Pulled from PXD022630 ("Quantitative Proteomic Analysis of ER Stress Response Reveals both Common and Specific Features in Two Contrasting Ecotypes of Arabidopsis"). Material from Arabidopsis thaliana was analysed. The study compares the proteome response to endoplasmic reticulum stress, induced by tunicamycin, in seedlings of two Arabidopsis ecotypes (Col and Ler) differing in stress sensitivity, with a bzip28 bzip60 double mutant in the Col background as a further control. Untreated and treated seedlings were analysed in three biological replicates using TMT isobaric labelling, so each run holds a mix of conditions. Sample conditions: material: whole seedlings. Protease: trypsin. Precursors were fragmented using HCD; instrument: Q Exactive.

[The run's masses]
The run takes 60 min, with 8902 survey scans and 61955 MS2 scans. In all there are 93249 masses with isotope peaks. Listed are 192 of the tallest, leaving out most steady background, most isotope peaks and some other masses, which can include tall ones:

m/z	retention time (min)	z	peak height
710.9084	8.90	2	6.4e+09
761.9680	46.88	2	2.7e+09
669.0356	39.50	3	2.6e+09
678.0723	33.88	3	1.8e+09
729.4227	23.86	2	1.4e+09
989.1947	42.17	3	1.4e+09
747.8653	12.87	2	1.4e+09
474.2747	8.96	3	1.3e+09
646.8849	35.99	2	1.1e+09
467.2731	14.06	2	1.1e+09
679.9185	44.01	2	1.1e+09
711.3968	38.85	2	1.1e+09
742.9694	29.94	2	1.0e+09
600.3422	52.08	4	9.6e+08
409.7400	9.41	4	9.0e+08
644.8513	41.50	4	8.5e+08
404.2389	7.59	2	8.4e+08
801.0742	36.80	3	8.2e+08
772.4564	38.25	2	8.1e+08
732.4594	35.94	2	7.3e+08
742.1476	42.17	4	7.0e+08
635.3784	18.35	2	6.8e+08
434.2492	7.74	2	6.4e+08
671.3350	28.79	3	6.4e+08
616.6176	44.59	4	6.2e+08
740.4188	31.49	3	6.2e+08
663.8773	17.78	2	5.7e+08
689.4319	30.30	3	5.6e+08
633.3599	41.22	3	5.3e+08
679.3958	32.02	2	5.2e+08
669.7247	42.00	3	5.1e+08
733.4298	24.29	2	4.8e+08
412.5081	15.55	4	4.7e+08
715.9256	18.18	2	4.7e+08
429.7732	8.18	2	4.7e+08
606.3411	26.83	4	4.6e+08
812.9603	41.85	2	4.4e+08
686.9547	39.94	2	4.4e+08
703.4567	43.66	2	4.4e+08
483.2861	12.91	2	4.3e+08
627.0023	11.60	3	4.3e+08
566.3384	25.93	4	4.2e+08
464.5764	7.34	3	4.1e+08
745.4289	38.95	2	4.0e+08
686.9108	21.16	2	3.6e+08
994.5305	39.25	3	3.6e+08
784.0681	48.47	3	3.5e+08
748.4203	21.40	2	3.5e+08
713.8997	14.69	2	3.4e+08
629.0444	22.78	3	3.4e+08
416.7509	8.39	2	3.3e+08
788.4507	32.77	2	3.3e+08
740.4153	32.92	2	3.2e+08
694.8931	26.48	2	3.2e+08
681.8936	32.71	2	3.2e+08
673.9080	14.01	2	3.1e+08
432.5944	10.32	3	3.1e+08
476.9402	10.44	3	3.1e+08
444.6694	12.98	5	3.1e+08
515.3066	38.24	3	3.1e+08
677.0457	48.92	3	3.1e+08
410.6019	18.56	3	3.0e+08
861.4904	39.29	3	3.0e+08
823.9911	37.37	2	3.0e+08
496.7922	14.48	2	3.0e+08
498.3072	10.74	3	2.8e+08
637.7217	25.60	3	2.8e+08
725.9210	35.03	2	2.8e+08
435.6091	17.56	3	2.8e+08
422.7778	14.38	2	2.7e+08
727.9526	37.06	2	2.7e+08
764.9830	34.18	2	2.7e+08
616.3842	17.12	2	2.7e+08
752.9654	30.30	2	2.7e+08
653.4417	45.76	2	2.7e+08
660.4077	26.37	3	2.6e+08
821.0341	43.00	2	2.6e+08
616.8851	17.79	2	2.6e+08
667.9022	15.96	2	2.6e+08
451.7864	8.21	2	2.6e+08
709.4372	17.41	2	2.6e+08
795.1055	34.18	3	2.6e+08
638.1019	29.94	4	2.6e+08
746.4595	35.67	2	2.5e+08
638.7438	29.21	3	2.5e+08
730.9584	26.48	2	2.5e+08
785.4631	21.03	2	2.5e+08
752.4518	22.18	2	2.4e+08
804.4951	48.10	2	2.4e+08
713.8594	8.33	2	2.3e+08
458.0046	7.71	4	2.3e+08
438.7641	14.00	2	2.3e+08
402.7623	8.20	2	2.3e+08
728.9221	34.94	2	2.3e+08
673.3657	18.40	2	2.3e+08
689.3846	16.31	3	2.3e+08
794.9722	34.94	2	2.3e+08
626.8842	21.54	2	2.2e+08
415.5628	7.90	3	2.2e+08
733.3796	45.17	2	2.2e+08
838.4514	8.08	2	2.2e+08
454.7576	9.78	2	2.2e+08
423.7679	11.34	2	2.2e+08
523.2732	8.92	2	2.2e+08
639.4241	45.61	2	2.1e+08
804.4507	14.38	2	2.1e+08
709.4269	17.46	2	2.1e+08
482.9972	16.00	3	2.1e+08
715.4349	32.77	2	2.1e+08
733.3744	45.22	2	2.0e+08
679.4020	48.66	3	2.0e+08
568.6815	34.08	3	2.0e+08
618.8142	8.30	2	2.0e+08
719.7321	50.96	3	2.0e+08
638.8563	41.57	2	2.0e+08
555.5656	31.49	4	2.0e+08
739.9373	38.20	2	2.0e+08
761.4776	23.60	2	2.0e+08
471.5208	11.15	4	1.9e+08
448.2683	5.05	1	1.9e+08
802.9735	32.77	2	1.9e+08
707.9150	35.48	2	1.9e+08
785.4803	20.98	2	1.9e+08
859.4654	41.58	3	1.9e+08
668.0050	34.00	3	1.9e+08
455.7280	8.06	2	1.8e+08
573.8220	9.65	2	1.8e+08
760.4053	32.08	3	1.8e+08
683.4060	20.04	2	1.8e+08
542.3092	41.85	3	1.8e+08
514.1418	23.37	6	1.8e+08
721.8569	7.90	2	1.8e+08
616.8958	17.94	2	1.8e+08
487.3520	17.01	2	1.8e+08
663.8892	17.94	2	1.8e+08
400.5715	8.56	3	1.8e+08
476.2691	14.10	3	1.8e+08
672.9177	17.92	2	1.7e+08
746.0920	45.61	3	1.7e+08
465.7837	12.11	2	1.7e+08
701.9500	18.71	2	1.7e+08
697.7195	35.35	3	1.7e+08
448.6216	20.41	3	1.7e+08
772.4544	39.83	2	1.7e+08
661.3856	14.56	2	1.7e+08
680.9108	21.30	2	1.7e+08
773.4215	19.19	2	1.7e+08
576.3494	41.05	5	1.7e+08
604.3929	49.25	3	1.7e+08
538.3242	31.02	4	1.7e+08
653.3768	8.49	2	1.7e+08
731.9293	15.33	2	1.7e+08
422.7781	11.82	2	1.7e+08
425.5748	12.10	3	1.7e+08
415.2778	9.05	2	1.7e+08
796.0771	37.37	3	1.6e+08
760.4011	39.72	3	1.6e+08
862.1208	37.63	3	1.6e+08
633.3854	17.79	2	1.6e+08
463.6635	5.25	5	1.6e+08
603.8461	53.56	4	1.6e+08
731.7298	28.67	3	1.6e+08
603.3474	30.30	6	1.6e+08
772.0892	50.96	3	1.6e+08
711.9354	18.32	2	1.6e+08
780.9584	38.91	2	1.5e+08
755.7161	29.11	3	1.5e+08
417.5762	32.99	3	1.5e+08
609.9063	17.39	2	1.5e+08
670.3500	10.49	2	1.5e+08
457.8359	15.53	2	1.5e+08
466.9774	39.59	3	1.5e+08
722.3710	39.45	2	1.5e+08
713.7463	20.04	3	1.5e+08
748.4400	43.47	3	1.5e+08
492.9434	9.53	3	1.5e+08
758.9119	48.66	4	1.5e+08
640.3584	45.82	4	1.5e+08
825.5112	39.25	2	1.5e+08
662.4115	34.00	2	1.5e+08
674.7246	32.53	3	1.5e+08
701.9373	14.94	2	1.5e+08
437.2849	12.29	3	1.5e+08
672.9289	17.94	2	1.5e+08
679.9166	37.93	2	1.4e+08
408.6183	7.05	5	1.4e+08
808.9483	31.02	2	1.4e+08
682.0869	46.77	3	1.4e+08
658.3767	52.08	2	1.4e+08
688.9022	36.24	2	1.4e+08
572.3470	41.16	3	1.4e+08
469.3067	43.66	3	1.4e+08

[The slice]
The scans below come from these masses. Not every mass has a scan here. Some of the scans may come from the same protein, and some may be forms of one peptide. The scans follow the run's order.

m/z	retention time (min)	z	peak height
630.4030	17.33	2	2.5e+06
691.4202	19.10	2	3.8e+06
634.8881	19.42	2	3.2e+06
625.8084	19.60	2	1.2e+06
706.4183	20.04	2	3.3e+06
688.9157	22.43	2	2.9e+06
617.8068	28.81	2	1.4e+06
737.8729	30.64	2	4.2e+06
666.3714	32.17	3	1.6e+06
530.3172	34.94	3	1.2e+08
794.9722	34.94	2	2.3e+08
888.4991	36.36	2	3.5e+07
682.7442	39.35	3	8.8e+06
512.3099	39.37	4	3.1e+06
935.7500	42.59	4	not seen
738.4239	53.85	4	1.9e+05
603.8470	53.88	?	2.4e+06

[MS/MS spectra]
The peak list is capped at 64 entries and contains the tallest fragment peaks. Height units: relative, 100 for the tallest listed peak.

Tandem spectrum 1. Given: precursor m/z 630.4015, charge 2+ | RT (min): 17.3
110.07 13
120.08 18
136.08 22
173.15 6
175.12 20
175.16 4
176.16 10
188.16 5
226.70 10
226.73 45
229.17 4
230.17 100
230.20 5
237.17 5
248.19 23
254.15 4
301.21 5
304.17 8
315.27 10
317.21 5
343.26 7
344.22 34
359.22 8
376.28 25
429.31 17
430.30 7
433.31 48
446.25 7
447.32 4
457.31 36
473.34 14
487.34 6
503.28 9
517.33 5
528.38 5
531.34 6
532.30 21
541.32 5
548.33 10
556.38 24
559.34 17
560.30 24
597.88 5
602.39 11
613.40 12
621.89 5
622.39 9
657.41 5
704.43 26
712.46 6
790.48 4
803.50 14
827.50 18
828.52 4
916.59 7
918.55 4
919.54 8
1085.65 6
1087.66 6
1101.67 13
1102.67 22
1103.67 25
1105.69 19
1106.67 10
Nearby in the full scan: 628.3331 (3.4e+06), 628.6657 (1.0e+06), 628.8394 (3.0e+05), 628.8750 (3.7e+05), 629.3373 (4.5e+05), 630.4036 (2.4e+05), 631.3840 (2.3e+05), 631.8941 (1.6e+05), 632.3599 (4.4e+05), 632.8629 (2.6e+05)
Fragment assignments:
- y(1), 376.28
- y(2), 433.31
- y(3), 548.33
- y(5), 704.43
- y(6), 803.50
- y(7), 916.59
- b(1), 344.22
- b(2), 457.31
- b(3), 556.38
- b(4), 613.40
- b(5), 712.46
- b(6), 827.50
- a(2), 429.31
- a(3), 528.38
- p-NH3++, 621.89
- intact tag, 230.17
Potential peptides:
- [TMT6plex]-NLVGVDGK[TMT6plex] - confident

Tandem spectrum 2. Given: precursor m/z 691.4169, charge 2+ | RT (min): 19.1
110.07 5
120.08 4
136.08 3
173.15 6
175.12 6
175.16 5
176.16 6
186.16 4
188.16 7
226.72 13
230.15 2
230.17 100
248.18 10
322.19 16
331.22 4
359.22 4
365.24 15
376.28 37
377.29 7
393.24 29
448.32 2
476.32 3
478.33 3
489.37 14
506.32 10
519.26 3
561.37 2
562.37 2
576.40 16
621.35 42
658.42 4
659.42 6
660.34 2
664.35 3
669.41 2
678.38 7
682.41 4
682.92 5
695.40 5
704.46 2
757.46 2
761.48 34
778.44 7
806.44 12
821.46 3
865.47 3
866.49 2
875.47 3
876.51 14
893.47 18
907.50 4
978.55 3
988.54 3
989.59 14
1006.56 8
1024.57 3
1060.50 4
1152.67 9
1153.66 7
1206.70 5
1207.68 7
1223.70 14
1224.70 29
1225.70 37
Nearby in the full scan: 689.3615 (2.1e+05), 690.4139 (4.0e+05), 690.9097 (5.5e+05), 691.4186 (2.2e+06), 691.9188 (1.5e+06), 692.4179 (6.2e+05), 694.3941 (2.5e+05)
Fragment assignments:
- y(1), 376.28
- y(2), 489.37
- y(3), 576.40
- y(4), 704.46
- y(5), 761.48
- y(6), 876.51
- y(7), 989.59
- b(1), 393.24
- b(2), 506.32
- b(3), 621.35
- b(4), 678.38
- b(5), 806.44
- b(6), 893.47
- b(7), 1006.56
- b(6)-H2O, 875.47
- b(7)-H2O, 988.54
- a(1), 365.24
- a(2), 478.33
- a(5), 778.44
- a(6), 865.47
- a(7), 978.55
- p-H2O++, 682.41
- imm Y, 136.08
- intact tag, 230.17
- p-H2O++ 13C, 682.92
- a(6) 13C, 866.49
Potential peptides:
- [TMT6plex]-YLDGQSIK[TMT6plex] - confident

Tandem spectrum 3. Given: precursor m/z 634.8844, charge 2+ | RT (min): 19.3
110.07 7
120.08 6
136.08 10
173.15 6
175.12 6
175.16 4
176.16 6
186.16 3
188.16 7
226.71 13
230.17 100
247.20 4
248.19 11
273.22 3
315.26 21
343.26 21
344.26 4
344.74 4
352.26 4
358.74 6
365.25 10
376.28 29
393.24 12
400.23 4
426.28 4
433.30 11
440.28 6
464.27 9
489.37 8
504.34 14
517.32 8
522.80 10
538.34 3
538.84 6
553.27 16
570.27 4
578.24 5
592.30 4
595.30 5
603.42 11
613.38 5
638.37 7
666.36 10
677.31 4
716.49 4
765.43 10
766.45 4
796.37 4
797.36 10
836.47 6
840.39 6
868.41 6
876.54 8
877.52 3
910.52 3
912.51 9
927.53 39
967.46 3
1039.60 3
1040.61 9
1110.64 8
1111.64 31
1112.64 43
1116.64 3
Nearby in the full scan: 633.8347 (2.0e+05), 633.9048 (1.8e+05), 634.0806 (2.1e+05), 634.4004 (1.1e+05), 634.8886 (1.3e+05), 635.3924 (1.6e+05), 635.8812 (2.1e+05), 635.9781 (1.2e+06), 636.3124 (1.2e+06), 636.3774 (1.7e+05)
Fragment assignments:
- y(1), 376.28
- y(2), 433.30
- y(3), 504.34
- y(4), 603.42
- y(5), 716.49
- y(5)++, 358.74
- y(6), 876.54
- b(1), 393.24
- b(2), 553.27
- b(3), 666.36
- b(4), 765.43
- b(5), 836.47
- a(1), 365.25
- a(3), 638.37
- imm Y, 136.08
- intact tag, 230.17
- b(4) 13C, 766.45
Potential peptides:
- [TMT6plex]-YC[Carbamidomethyl]IVAGK[TMT6plex] - confident

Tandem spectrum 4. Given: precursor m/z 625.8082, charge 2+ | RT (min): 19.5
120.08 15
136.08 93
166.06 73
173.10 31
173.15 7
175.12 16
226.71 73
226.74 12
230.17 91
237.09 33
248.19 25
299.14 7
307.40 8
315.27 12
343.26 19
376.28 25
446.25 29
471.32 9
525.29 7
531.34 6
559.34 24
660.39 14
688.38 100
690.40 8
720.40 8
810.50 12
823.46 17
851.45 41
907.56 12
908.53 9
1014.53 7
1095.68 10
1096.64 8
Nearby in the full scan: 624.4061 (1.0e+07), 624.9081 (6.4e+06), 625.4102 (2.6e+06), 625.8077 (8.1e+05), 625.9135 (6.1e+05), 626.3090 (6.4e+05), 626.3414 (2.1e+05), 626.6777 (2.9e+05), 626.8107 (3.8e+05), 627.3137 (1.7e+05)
Fragment assignments:
- y(1), 166.06
- y(2), 237.09
- b(2), 446.25
- b(3), 559.34
- b(4), 688.38
- b(5), 851.45
- b(6), 1014.53
- y(2)-CH4SO, 173.10
- a(3), 531.34
- a(4), 660.39
- a(5), 823.46
- imm Y, 136.08
- intact tag, 230.17
Potential peptides:
- [TMT6plex]-SEIEYYAM[Oxidation] - confident

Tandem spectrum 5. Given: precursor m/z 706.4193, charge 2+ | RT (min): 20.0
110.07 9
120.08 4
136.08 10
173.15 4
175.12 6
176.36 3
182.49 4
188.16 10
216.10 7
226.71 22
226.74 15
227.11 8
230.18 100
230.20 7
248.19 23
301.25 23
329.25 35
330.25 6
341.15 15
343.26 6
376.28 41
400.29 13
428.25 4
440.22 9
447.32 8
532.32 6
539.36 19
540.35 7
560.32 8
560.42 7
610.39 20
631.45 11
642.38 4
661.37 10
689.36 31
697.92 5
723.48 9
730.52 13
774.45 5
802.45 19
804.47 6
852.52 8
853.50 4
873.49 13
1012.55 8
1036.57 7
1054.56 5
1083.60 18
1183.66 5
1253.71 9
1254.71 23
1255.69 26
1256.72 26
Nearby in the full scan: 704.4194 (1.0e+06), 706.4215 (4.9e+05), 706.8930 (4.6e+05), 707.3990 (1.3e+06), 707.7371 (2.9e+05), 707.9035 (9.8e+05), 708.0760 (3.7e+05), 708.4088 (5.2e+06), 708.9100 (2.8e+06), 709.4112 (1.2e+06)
Fragment assignments:
- y(1), 376.28
- y(2), 539.36
- y(3), 610.39
- y(4), 723.48
- y(5), 852.52
- y(6), 1012.55
- y(7), 1083.60
- b(1), 329.25
- b(2), 400.29
- b(3), 560.32
- b(4), 689.36
- b(5), 802.45
- b(6), 873.49
- b(7), 1036.57
- a(1), 301.25
- a(3), 532.32
- a(4), 661.37
- a(5), 774.45
- p-NH3++, 697.92
- imm Y, 136.08
- intact tag, 230.18
- b(1) 13C, 330.25
- y(2) 13C, 540.35
Potential peptides:
- [TMT6plex]-VAC[Carbamidomethyl]EIAYK[TMT6plex] - confident

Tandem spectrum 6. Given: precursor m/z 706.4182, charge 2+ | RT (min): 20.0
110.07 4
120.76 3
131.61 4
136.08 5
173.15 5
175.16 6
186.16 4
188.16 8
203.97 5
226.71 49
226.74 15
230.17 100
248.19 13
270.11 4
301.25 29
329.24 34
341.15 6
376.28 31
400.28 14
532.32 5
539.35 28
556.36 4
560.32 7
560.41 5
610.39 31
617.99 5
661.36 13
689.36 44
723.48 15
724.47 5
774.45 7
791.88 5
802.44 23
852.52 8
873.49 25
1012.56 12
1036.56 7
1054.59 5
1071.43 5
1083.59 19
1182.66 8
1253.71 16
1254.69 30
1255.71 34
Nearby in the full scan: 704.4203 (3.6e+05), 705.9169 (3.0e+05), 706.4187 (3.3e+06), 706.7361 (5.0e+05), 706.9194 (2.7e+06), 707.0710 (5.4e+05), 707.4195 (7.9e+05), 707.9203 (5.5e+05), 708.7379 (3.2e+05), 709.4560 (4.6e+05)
Same precursor as scan 5 and at about the same time. Recurring here: that scan's b(7), y(1), y(2), y(3), y(4), y(5), y(6) and y(7).
Fragment assignments:
- y(1), 376.28
- y(2), 539.35
- y(3), 610.39
- y(4), 723.48
- y(5), 852.52
- y(6), 1012.56
- y(7), 1083.59
- b(1), 329.24
- b(2), 400.28
- b(3), 560.32
- b(4), 689.36
- b(5), 802.44
- b(6), 873.49
- b(7), 1036.56
- a(1), 301.25
- a(3), 532.32
- a(4), 661.36
- a(5), 774.45
- imm Y, 136.08
- intact tag, 230.17
- y(4) 13C, 724.47
Potential peptides:
- [TMT6plex]-VAC[Carbamidomethyl]EIAYK[TMT6plex] - confident

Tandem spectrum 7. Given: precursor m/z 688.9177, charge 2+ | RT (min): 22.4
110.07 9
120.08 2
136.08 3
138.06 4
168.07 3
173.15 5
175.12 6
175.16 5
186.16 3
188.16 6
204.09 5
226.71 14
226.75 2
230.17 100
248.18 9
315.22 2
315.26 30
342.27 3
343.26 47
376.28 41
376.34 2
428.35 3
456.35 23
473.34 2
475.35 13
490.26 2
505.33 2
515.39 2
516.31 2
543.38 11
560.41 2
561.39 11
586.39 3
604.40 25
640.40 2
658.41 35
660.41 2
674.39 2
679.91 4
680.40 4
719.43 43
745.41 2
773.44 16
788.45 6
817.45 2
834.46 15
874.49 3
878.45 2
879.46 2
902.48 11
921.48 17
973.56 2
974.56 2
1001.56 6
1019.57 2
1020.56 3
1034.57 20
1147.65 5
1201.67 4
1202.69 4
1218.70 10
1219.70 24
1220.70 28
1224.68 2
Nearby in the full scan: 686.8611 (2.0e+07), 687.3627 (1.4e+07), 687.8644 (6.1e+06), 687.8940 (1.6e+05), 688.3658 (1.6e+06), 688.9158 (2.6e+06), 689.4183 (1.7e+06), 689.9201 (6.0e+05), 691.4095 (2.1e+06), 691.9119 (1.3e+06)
Fragment assignments:
- y(1), 376.28
- y(2), 475.35
- y(3), 604.40
- y(4), 719.43
- y(5), 834.46
- y(6), 921.48
- y(7), 1034.57
- b(1), 343.26
- b(2), 456.35
- b(3), 543.38
- b(4), 658.41
- b(5), 773.44
- b(6), 902.48
- b(7), 1001.56
- y(3)-H2O, 586.39
- b(4)-H2O, 640.40
- a(1), 315.26
- a(2), 428.35
- a(3), 515.39
- a(6), 874.49
- a(7), 973.56
- p-H2O++, 679.91
- p-NH3++, 680.40
- intact tag, 230.17
- a(7) 13C, 974.56
Potential peptides:
- [TMT6plex]-ILSN[Deamidated]DEVK[TMT6plex] - confident

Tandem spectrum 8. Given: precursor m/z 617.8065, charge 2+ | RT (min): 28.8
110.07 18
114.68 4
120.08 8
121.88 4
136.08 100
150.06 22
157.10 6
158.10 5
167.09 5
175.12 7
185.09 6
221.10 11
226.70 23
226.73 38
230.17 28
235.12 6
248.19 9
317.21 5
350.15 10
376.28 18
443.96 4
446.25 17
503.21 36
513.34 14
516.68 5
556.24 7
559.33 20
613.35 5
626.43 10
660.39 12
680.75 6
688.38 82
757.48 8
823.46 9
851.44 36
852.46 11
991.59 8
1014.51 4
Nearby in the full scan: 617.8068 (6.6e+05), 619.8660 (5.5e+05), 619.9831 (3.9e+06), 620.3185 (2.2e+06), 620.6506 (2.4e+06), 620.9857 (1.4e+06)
Against scan 4, this peptide measures about 16.00 Da lighter. Shared peaks include that scan's b(2), b(3), b(4), b(5) and b(6).
Fragment assignments:
- y(1), 150.06
- y(2), 221.10
- b(1), 317.21
- b(2), 446.25
- b(3), 559.33
- b(4), 688.38
- b(5), 851.44
- b(6), 1014.51
- a(4), 660.39
- a(5), 823.46
- imm Y, 136.08
- intact tag, 230.17
- b(5) 13C, 852.46
Potential peptides:
- [TMT6plex]-SEIEYYAM - confident

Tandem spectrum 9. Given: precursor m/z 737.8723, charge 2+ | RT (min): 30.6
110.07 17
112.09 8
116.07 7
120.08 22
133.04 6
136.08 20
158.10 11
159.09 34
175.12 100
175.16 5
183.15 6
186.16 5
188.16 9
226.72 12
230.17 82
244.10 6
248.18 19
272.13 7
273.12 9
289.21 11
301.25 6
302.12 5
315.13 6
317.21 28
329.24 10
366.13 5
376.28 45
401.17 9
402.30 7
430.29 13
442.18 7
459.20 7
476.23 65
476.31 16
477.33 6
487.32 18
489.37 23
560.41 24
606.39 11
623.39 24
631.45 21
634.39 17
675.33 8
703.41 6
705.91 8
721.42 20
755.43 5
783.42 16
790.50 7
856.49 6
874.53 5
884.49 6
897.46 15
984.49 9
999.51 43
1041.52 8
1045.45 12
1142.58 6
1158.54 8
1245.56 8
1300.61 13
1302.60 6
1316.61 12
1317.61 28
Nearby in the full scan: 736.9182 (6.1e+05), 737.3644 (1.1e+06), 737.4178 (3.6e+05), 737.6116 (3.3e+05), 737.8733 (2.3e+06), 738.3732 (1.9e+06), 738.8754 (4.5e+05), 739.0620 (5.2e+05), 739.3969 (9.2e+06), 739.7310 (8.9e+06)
Fragment assignments:
- y(1), 175.12
- y(3), 476.23
- y(8), 1045.45
- y(9), 1158.54
- b(1), 317.21
- b(2), 430.29
- b(3), 487.32
- b(4), 634.39
- b(5), 721.42
- b(6), 884.49
- b(7), 999.51
- b(9), 1300.61
- y(1)-NH3, 158.10
- y(2)-NH3, 273.12
- y(3)-NH3, 459.20
- b(5)-H2O, 703.41
- a(1), 289.21
- a(2), 402.30
- a(4), 606.39
- a(6), 856.49
- internal DW, 302.12
- internal SYD, 366.13
- imm R-NH3, 112.09
- imm F, 120.08
- imm Y, 136.08
- imm W, 159.09
- intact tag, 230.17
Potential peptides:
- [TMT6plex]-SLGFSYDWDR - confident

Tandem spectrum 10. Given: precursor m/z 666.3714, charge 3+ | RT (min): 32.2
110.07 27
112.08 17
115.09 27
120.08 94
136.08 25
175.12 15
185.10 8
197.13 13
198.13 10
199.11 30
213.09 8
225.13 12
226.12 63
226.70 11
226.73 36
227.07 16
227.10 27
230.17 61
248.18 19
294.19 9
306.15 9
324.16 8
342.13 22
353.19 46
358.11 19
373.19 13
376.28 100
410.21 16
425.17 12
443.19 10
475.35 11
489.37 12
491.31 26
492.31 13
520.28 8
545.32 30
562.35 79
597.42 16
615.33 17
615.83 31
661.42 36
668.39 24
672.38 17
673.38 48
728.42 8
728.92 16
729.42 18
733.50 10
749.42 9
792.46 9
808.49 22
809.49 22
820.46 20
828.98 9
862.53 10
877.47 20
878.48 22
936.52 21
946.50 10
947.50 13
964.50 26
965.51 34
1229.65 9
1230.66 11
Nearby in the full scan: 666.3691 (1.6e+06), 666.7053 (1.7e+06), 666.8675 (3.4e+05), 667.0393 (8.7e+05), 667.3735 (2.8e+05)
Fragment assignments:
- y(1), 376.28
- y(2), 491.31
- y(3), 562.35
- y(4), 661.42
- y(5), 808.49
- b(3), 545.32
- b(4), 673.38
- b(5), 820.46
- b(7), 964.50
- b(7)-H2O, 946.50
- a(5), 792.46
- a(7), 936.52
- internal PQF, 373.19
- imm F, 120.08
- intact tag, 230.17
- y(2) 13C, 492.31
- y(5) 13C, 809.49
Potential peptides:
- [TMT6plex]-SLDQFGSPQFVADK[TMT6plex] - confident

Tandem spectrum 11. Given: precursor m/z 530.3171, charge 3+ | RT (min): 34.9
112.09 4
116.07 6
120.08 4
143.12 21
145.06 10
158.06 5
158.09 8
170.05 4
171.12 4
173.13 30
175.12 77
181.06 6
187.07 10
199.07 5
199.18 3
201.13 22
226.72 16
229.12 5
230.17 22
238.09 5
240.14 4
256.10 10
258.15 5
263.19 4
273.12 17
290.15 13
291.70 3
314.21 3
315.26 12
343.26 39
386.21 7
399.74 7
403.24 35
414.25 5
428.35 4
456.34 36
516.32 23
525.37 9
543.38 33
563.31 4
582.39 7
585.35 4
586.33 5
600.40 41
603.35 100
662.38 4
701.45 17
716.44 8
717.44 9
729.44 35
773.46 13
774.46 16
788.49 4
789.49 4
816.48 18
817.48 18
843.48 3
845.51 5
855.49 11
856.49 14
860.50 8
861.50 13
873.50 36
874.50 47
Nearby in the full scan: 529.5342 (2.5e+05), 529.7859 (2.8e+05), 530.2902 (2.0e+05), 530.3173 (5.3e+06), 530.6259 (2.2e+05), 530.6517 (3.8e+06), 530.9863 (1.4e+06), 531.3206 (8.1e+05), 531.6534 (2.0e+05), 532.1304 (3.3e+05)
Fragment assignments:
- y(1), 175.12
- y(2), 290.15
- y(3), 403.24
- y(4), 516.32
- y(5), 603.35
- y(6), 716.44
- y(7), 773.46
- y(8), 860.50
- b(1), 343.26
- b(2), 456.34
- b(3), 543.38
- b(4), 600.40
- b(5), 729.44
- b(6), 816.48
- b(7), 873.50
- y(1)-NH3, 158.09
- y(2)-NH3, 273.12
- y(3)-NH3, 386.21
- y(5)-H2O, 585.35
- y(5)-NH3, 586.33
- b(3)-H2O, 525.37
- b(4)-H2O, 582.39
- b(7)-H2O, 855.49
- a(1), 315.26
- a(2), 428.35
- a(5), 701.45
- a(6), 788.49
- a(7), 845.51
- internal GI-CO, 143.12
- internal SG, 145.06
- internal GI, 171.12
- internal LS-CO, 173.13
- internal GE, 187.07
- internal LS, 201.13
- internal ID, 229.12
- internal LSG-H2O, 240.14
- internal LSG, 258.15
- internal ISL, 314.21
- imm R-NH3, 112.09
- intact tag, 230.17
- b(6) 13C, 817.48
Potential peptides:
- [TMT6plex]-LLSGESGISLIDR - confident

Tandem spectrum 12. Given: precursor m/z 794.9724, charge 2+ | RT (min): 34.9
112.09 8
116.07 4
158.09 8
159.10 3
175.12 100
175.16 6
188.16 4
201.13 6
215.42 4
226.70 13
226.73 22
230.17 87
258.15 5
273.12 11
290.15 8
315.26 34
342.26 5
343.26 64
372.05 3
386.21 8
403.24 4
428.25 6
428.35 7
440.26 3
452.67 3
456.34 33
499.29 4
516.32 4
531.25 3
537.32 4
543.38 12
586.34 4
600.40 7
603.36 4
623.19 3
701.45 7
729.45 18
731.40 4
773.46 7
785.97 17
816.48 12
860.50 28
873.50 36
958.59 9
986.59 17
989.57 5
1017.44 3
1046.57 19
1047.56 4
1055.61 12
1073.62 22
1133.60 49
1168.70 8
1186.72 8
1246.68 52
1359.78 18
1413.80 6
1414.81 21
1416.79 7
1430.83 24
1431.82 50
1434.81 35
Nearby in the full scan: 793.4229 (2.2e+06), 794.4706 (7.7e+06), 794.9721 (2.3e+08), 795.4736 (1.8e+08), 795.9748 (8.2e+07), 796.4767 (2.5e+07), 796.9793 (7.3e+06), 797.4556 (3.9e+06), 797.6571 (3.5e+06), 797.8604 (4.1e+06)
The same neutral mass as scan 11, in a different charge state and at about the same time. Shared peaks include scan 11's b(7), y(1), y(2), y(3), y(4), y(5), y(7) and y(8).
Fragment assignments:
- y(1), 175.12
- y(2), 290.15
- y(3), 403.24
- y(4), 516.32
- y(5), 603.36
- y(7), 773.46
- y(8), 860.50
- y(10), 1046.57
- y(11), 1133.60
- y(12), 1246.68
- b(1), 343.26
- b(2), 456.34
- b(3), 543.38
- b(4), 600.40
- b(5), 729.45
- b(6), 816.48
- b(7), 873.50
- b(8), 986.59
- b(9), 1073.62
- b(10), 1186.72
- b(12), 1414.81
- y(1)-NH3, 158.09
- y(2)-NH3, 273.12
- y(3)-NH3, 386.21
- y(4)-NH3, 499.29
- y(5)-NH3, 586.34
- b(9)-H2O, 1055.61
- b(10)-H2O, 1168.70
- a(1), 315.26
- a(2), 428.35
- a(5), 701.45
- a(8), 958.59
- p-H2O++, 785.97
- internal LS, 201.13
- internal LSG, 258.15
- imm R-NH3, 112.09
- intact tag, 230.17
- y(10) 13C, 1047.56
Potential peptides:
- [TMT6plex]-LLSGESGISLIDR - confident

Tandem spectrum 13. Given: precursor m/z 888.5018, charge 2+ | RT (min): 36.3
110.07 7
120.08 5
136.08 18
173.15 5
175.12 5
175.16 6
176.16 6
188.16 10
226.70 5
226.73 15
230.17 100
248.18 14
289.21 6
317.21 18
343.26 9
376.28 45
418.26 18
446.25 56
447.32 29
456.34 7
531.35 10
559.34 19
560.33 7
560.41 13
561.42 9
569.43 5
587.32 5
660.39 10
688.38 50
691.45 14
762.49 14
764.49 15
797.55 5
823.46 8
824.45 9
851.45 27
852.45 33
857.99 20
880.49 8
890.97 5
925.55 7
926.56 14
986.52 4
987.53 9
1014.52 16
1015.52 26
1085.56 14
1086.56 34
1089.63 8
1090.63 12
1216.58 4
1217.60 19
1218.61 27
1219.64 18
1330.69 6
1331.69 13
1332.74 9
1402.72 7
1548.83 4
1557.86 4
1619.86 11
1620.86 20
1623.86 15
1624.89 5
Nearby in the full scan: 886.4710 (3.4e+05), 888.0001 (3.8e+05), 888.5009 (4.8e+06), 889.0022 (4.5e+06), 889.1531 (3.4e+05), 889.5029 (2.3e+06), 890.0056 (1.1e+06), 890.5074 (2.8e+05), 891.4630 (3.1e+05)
Relative to scan 8, this peptide measures about 541.39 Da heavier. Recurring here: scan 8's b(1), b(2), b(3), b(4), b(5) and b(6). Moved by the same mass: that scan's y(1) to 691.45 (y(4) here), y(2) to 762.49 (y(5) here).
Fragment assignments:
- y(1), 376.28
- y(2), 447.32
- y(3), 560.41
- y(4), 691.45
- y(5), 762.49
- y(6), 925.55
- b(1), 317.21
- b(2), 446.25
- b(3), 559.34
- b(4), 688.38
- b(5), 851.45
- b(6), 1014.52
- b(7), 1085.56
- b(8), 1216.58
- a(1), 289.21
- a(2), 418.26
- a(3), 531.35
- a(4), 660.39
- a(5), 823.46
- a(6), 986.52
- imm Y, 136.08
- intact tag, 230.17
Potential peptides:
- [TMT6plex]-SEIEYYAMLAK[TMT6plex] - confident

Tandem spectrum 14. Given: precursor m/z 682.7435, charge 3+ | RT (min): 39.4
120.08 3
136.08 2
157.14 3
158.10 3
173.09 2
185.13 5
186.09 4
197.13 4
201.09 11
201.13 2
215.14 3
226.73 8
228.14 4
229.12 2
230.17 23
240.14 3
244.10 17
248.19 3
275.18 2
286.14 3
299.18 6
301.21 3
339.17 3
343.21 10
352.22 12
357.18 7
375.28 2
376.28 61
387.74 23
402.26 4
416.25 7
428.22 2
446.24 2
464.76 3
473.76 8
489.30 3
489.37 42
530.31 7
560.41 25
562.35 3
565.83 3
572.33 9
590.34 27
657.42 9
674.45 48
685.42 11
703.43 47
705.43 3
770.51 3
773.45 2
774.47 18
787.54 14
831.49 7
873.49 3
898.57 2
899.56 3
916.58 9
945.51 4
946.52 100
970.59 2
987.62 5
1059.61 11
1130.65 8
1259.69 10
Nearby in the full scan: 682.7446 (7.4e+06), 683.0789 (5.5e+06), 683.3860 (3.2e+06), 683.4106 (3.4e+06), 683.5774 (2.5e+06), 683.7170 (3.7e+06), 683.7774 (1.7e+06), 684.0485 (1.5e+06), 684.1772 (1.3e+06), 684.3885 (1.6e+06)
Fragment assignments:
- y(1), 376.28
- y(2), 489.37
- y(3), 560.41
- y(4), 674.45
- y(5), 787.54
- y(6), 916.58
- y(7), 987.62
- b(1), 301.21
- b(2), 402.26
- b(3), 489.30
- b(4), 590.34
- b(5), 703.43
- b(6), 774.47
- b(7), 831.49
- b(8), 946.52
- b(9), 1059.61
- b(10), 1130.65
- b(11), 1259.69
- y(4)-NH3, 657.42
- y(5)-NH3, 770.51
- y(6)-H2O, 898.57
- y(6)-NH3, 899.56
- y(7)-NH3, 970.59
- b(4)-H2O, 572.33
- b(5)-H2O, 685.42
- a(4), 562.35
- internal LA-CO, 157.14
- internal NA-CO, 158.10
- internal AE-CO, 173.09
- internal LA, 185.13
- internal NA, 186.09
- internal TL-H2O, 197.13
- internal AE, 201.09
- internal DL-CO, 201.13
- internal TL, 215.14
- internal IN, 228.14
- internal DL, 229.12
- internal AGD, 244.10
- internal GDL, 286.14
- internal INA, 299.18
- internal EIN-H2O, 339.17
- internal EIN, 357.18
- internal AEIN, 428.22
- intact tag, 230.17
Potential peptides:
- [TMT6plex]-ATSTLAGDLAEINAIK[TMT6plex] - confident

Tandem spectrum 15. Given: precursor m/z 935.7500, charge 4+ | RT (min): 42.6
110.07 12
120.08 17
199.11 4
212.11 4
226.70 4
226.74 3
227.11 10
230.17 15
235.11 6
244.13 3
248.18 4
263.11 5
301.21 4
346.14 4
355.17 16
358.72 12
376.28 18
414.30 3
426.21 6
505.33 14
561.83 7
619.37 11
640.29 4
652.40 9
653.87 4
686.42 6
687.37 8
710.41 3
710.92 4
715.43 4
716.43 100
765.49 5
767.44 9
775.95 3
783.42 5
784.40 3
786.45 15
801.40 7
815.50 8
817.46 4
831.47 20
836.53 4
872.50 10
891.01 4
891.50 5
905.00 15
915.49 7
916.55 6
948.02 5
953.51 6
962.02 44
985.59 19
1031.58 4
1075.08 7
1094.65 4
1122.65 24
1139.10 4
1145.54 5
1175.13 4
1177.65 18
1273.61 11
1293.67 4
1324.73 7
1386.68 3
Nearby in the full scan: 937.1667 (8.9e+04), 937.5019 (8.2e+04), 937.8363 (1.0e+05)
Fragment assignments:
- y(1), 376.28
- y(2), 505.33
- y(3), 619.37
- y(4), 716.43
- y(4)++, 358.72
- y(5), 815.50
- y(6), 916.55
- y(7), 1031.58
- y(9), 1293.67
- b(1), 301.21
- b(2), 414.30
- b(5), 686.42
- b(6), 872.50
- b(7), 985.59
- b(8), 1122.65
- b(8)++, 561.83
- b(10)++, 653.87
- b(11)++, 710.41
- b(12)++, 767.44
- b(13)++, 831.47
- b(14)++, 905.00
- b(15)++, 962.02
- b(17)++, 1075.08
- b(18)++, 1139.10
- b(15)-NH3++, 953.51
- a(8), 1094.65
- internal PE-CO, 199.11
- internal NP, 212.11
- internal PE, 227.11
- internal DF-CO, 235.11
- internal DF, 263.11
- internal PEQ, 355.17
- internal PEQA, 426.21
- imm H, 110.07
- imm F, 120.08
- intact tag, 230.17
- b(11)++ 13C, 710.92
Potential peptides:
- [TMT6plex]-AINTGWLHPSINQFNPEQAVDFDTVPNEK[TMT6plex] - confident

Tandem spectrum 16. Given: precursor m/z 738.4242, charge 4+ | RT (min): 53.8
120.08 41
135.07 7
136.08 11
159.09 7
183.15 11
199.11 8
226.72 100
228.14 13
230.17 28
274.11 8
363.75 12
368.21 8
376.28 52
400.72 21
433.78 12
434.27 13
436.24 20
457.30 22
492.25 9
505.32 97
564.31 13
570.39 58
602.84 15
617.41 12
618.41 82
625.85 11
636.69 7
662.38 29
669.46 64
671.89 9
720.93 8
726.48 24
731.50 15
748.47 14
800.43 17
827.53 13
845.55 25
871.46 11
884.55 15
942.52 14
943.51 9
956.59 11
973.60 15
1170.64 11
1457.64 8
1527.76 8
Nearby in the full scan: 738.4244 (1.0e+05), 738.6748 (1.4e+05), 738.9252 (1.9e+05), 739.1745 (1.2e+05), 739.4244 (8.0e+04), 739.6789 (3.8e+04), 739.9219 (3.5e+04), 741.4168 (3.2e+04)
Fragment assignments:
- y(1), 376.28
- y(2), 505.32
- y(3), 618.41
- y(4), 731.50
- y(5), 845.55
- y(6), 973.60
- b(3), 457.30
- b(4), 570.39
- b(5), 669.46
- b(6), 726.48
- b(7), 827.53
- b(8), 884.55
- internal VQ, 228.14
- internal SEG, 274.11
- imm F, 120.08
- intact tag, 230.17
Potential peptides:
- [TMT6plex]-AGVLVGTGM[Oxidation]GGLTVFSEGVQNLIEK[TMT6plex] - confident

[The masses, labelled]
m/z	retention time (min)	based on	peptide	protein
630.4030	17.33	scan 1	[TMT6plex]-NLVGVDGK[TMT6plex]	SEOB
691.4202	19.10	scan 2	[TMT6plex]-YLDGQSIK[TMT6plex]	EMB2369
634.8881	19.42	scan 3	[TMT6plex]-YC[Carbamidomethyl]IVAGK[TMT6plex]	KAS1
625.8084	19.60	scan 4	[TMT6plex]-SEIEYYAM[Oxidation]	RPL30A (or a close relative)
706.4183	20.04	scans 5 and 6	[TMT6plex]-VAC[Carbamidomethyl]EIAYK[TMT6plex]	SEOB
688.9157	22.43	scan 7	[TMT6plex]-ILSN[Deamidated]DEVK[TMT6plex]	PTAC16
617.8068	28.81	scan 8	[TMT6plex]-SEIEYYAM	RPL30A (or a close relative)
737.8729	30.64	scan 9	[TMT6plex]-SLGFSYDWDR	EMB2369
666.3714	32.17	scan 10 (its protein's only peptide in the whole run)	[TMT6plex]-SLDQFGSPQFVADK[TMT6plex]	PPD2 (rests on one peptide)
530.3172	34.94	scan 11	[TMT6plex]-LLSGESGISLIDR	KAS1
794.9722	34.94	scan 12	[TMT6plex]-LLSGESGISLIDR	KAS1
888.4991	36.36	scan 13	[TMT6plex]-SEIEYYAMLAK[TMT6plex]	RPL30A (or a close relative)
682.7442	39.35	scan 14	[TMT6plex]-ATSTLAGDLAEINAIK[TMT6plex]	KAS1
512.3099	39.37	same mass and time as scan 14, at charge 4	[TMT6plex]-ATSTLAGDLAEINAIK[TMT6plex]	KAS1
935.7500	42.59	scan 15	[TMT6plex]-AINTGWLHPSINQFNPEQAVDFDTVPNEK[TMT6plex]	KAS1
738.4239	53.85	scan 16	[TMT6plex]-AGVLVGTGM[Oxidation]GGLTVFSEGVQNLIEK[TMT6plex]	KAS1
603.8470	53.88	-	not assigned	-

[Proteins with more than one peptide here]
- Scans 1, 5 and 6: 2 peptides of Protein SIEVE ELEMENT OCCLUSION B (SEOB, Q9SS87). These scans cover residues 113-120 and 386-393 of its 740 residues.
- Scans 2 and 9: 2 peptides of Leucine--tRNA ligase, chloroplastic/mitochondrial (EMB2369, Q9XEA0). These scans cover residues 197-206 and 942-949 of its 973 residues.
- Scans 3, 11, 12, 14, 15 and 16: 5 peptides of 3-oxoacyl-[acyl-carrier-protein] synthase I, chloroplastic (KAS1, P52410). These scans cover residues 85-97, 134-140, 161-185, 365-380 and 416-444 of its 473 residues.
- Scans 4, 8 and 13: 2 peptides of Large ribosomal subunit protein eL30z (RPL30A, Q9C8F7). These scans cover residues 58-68 of its 112 residues. Each could also come from a close relative.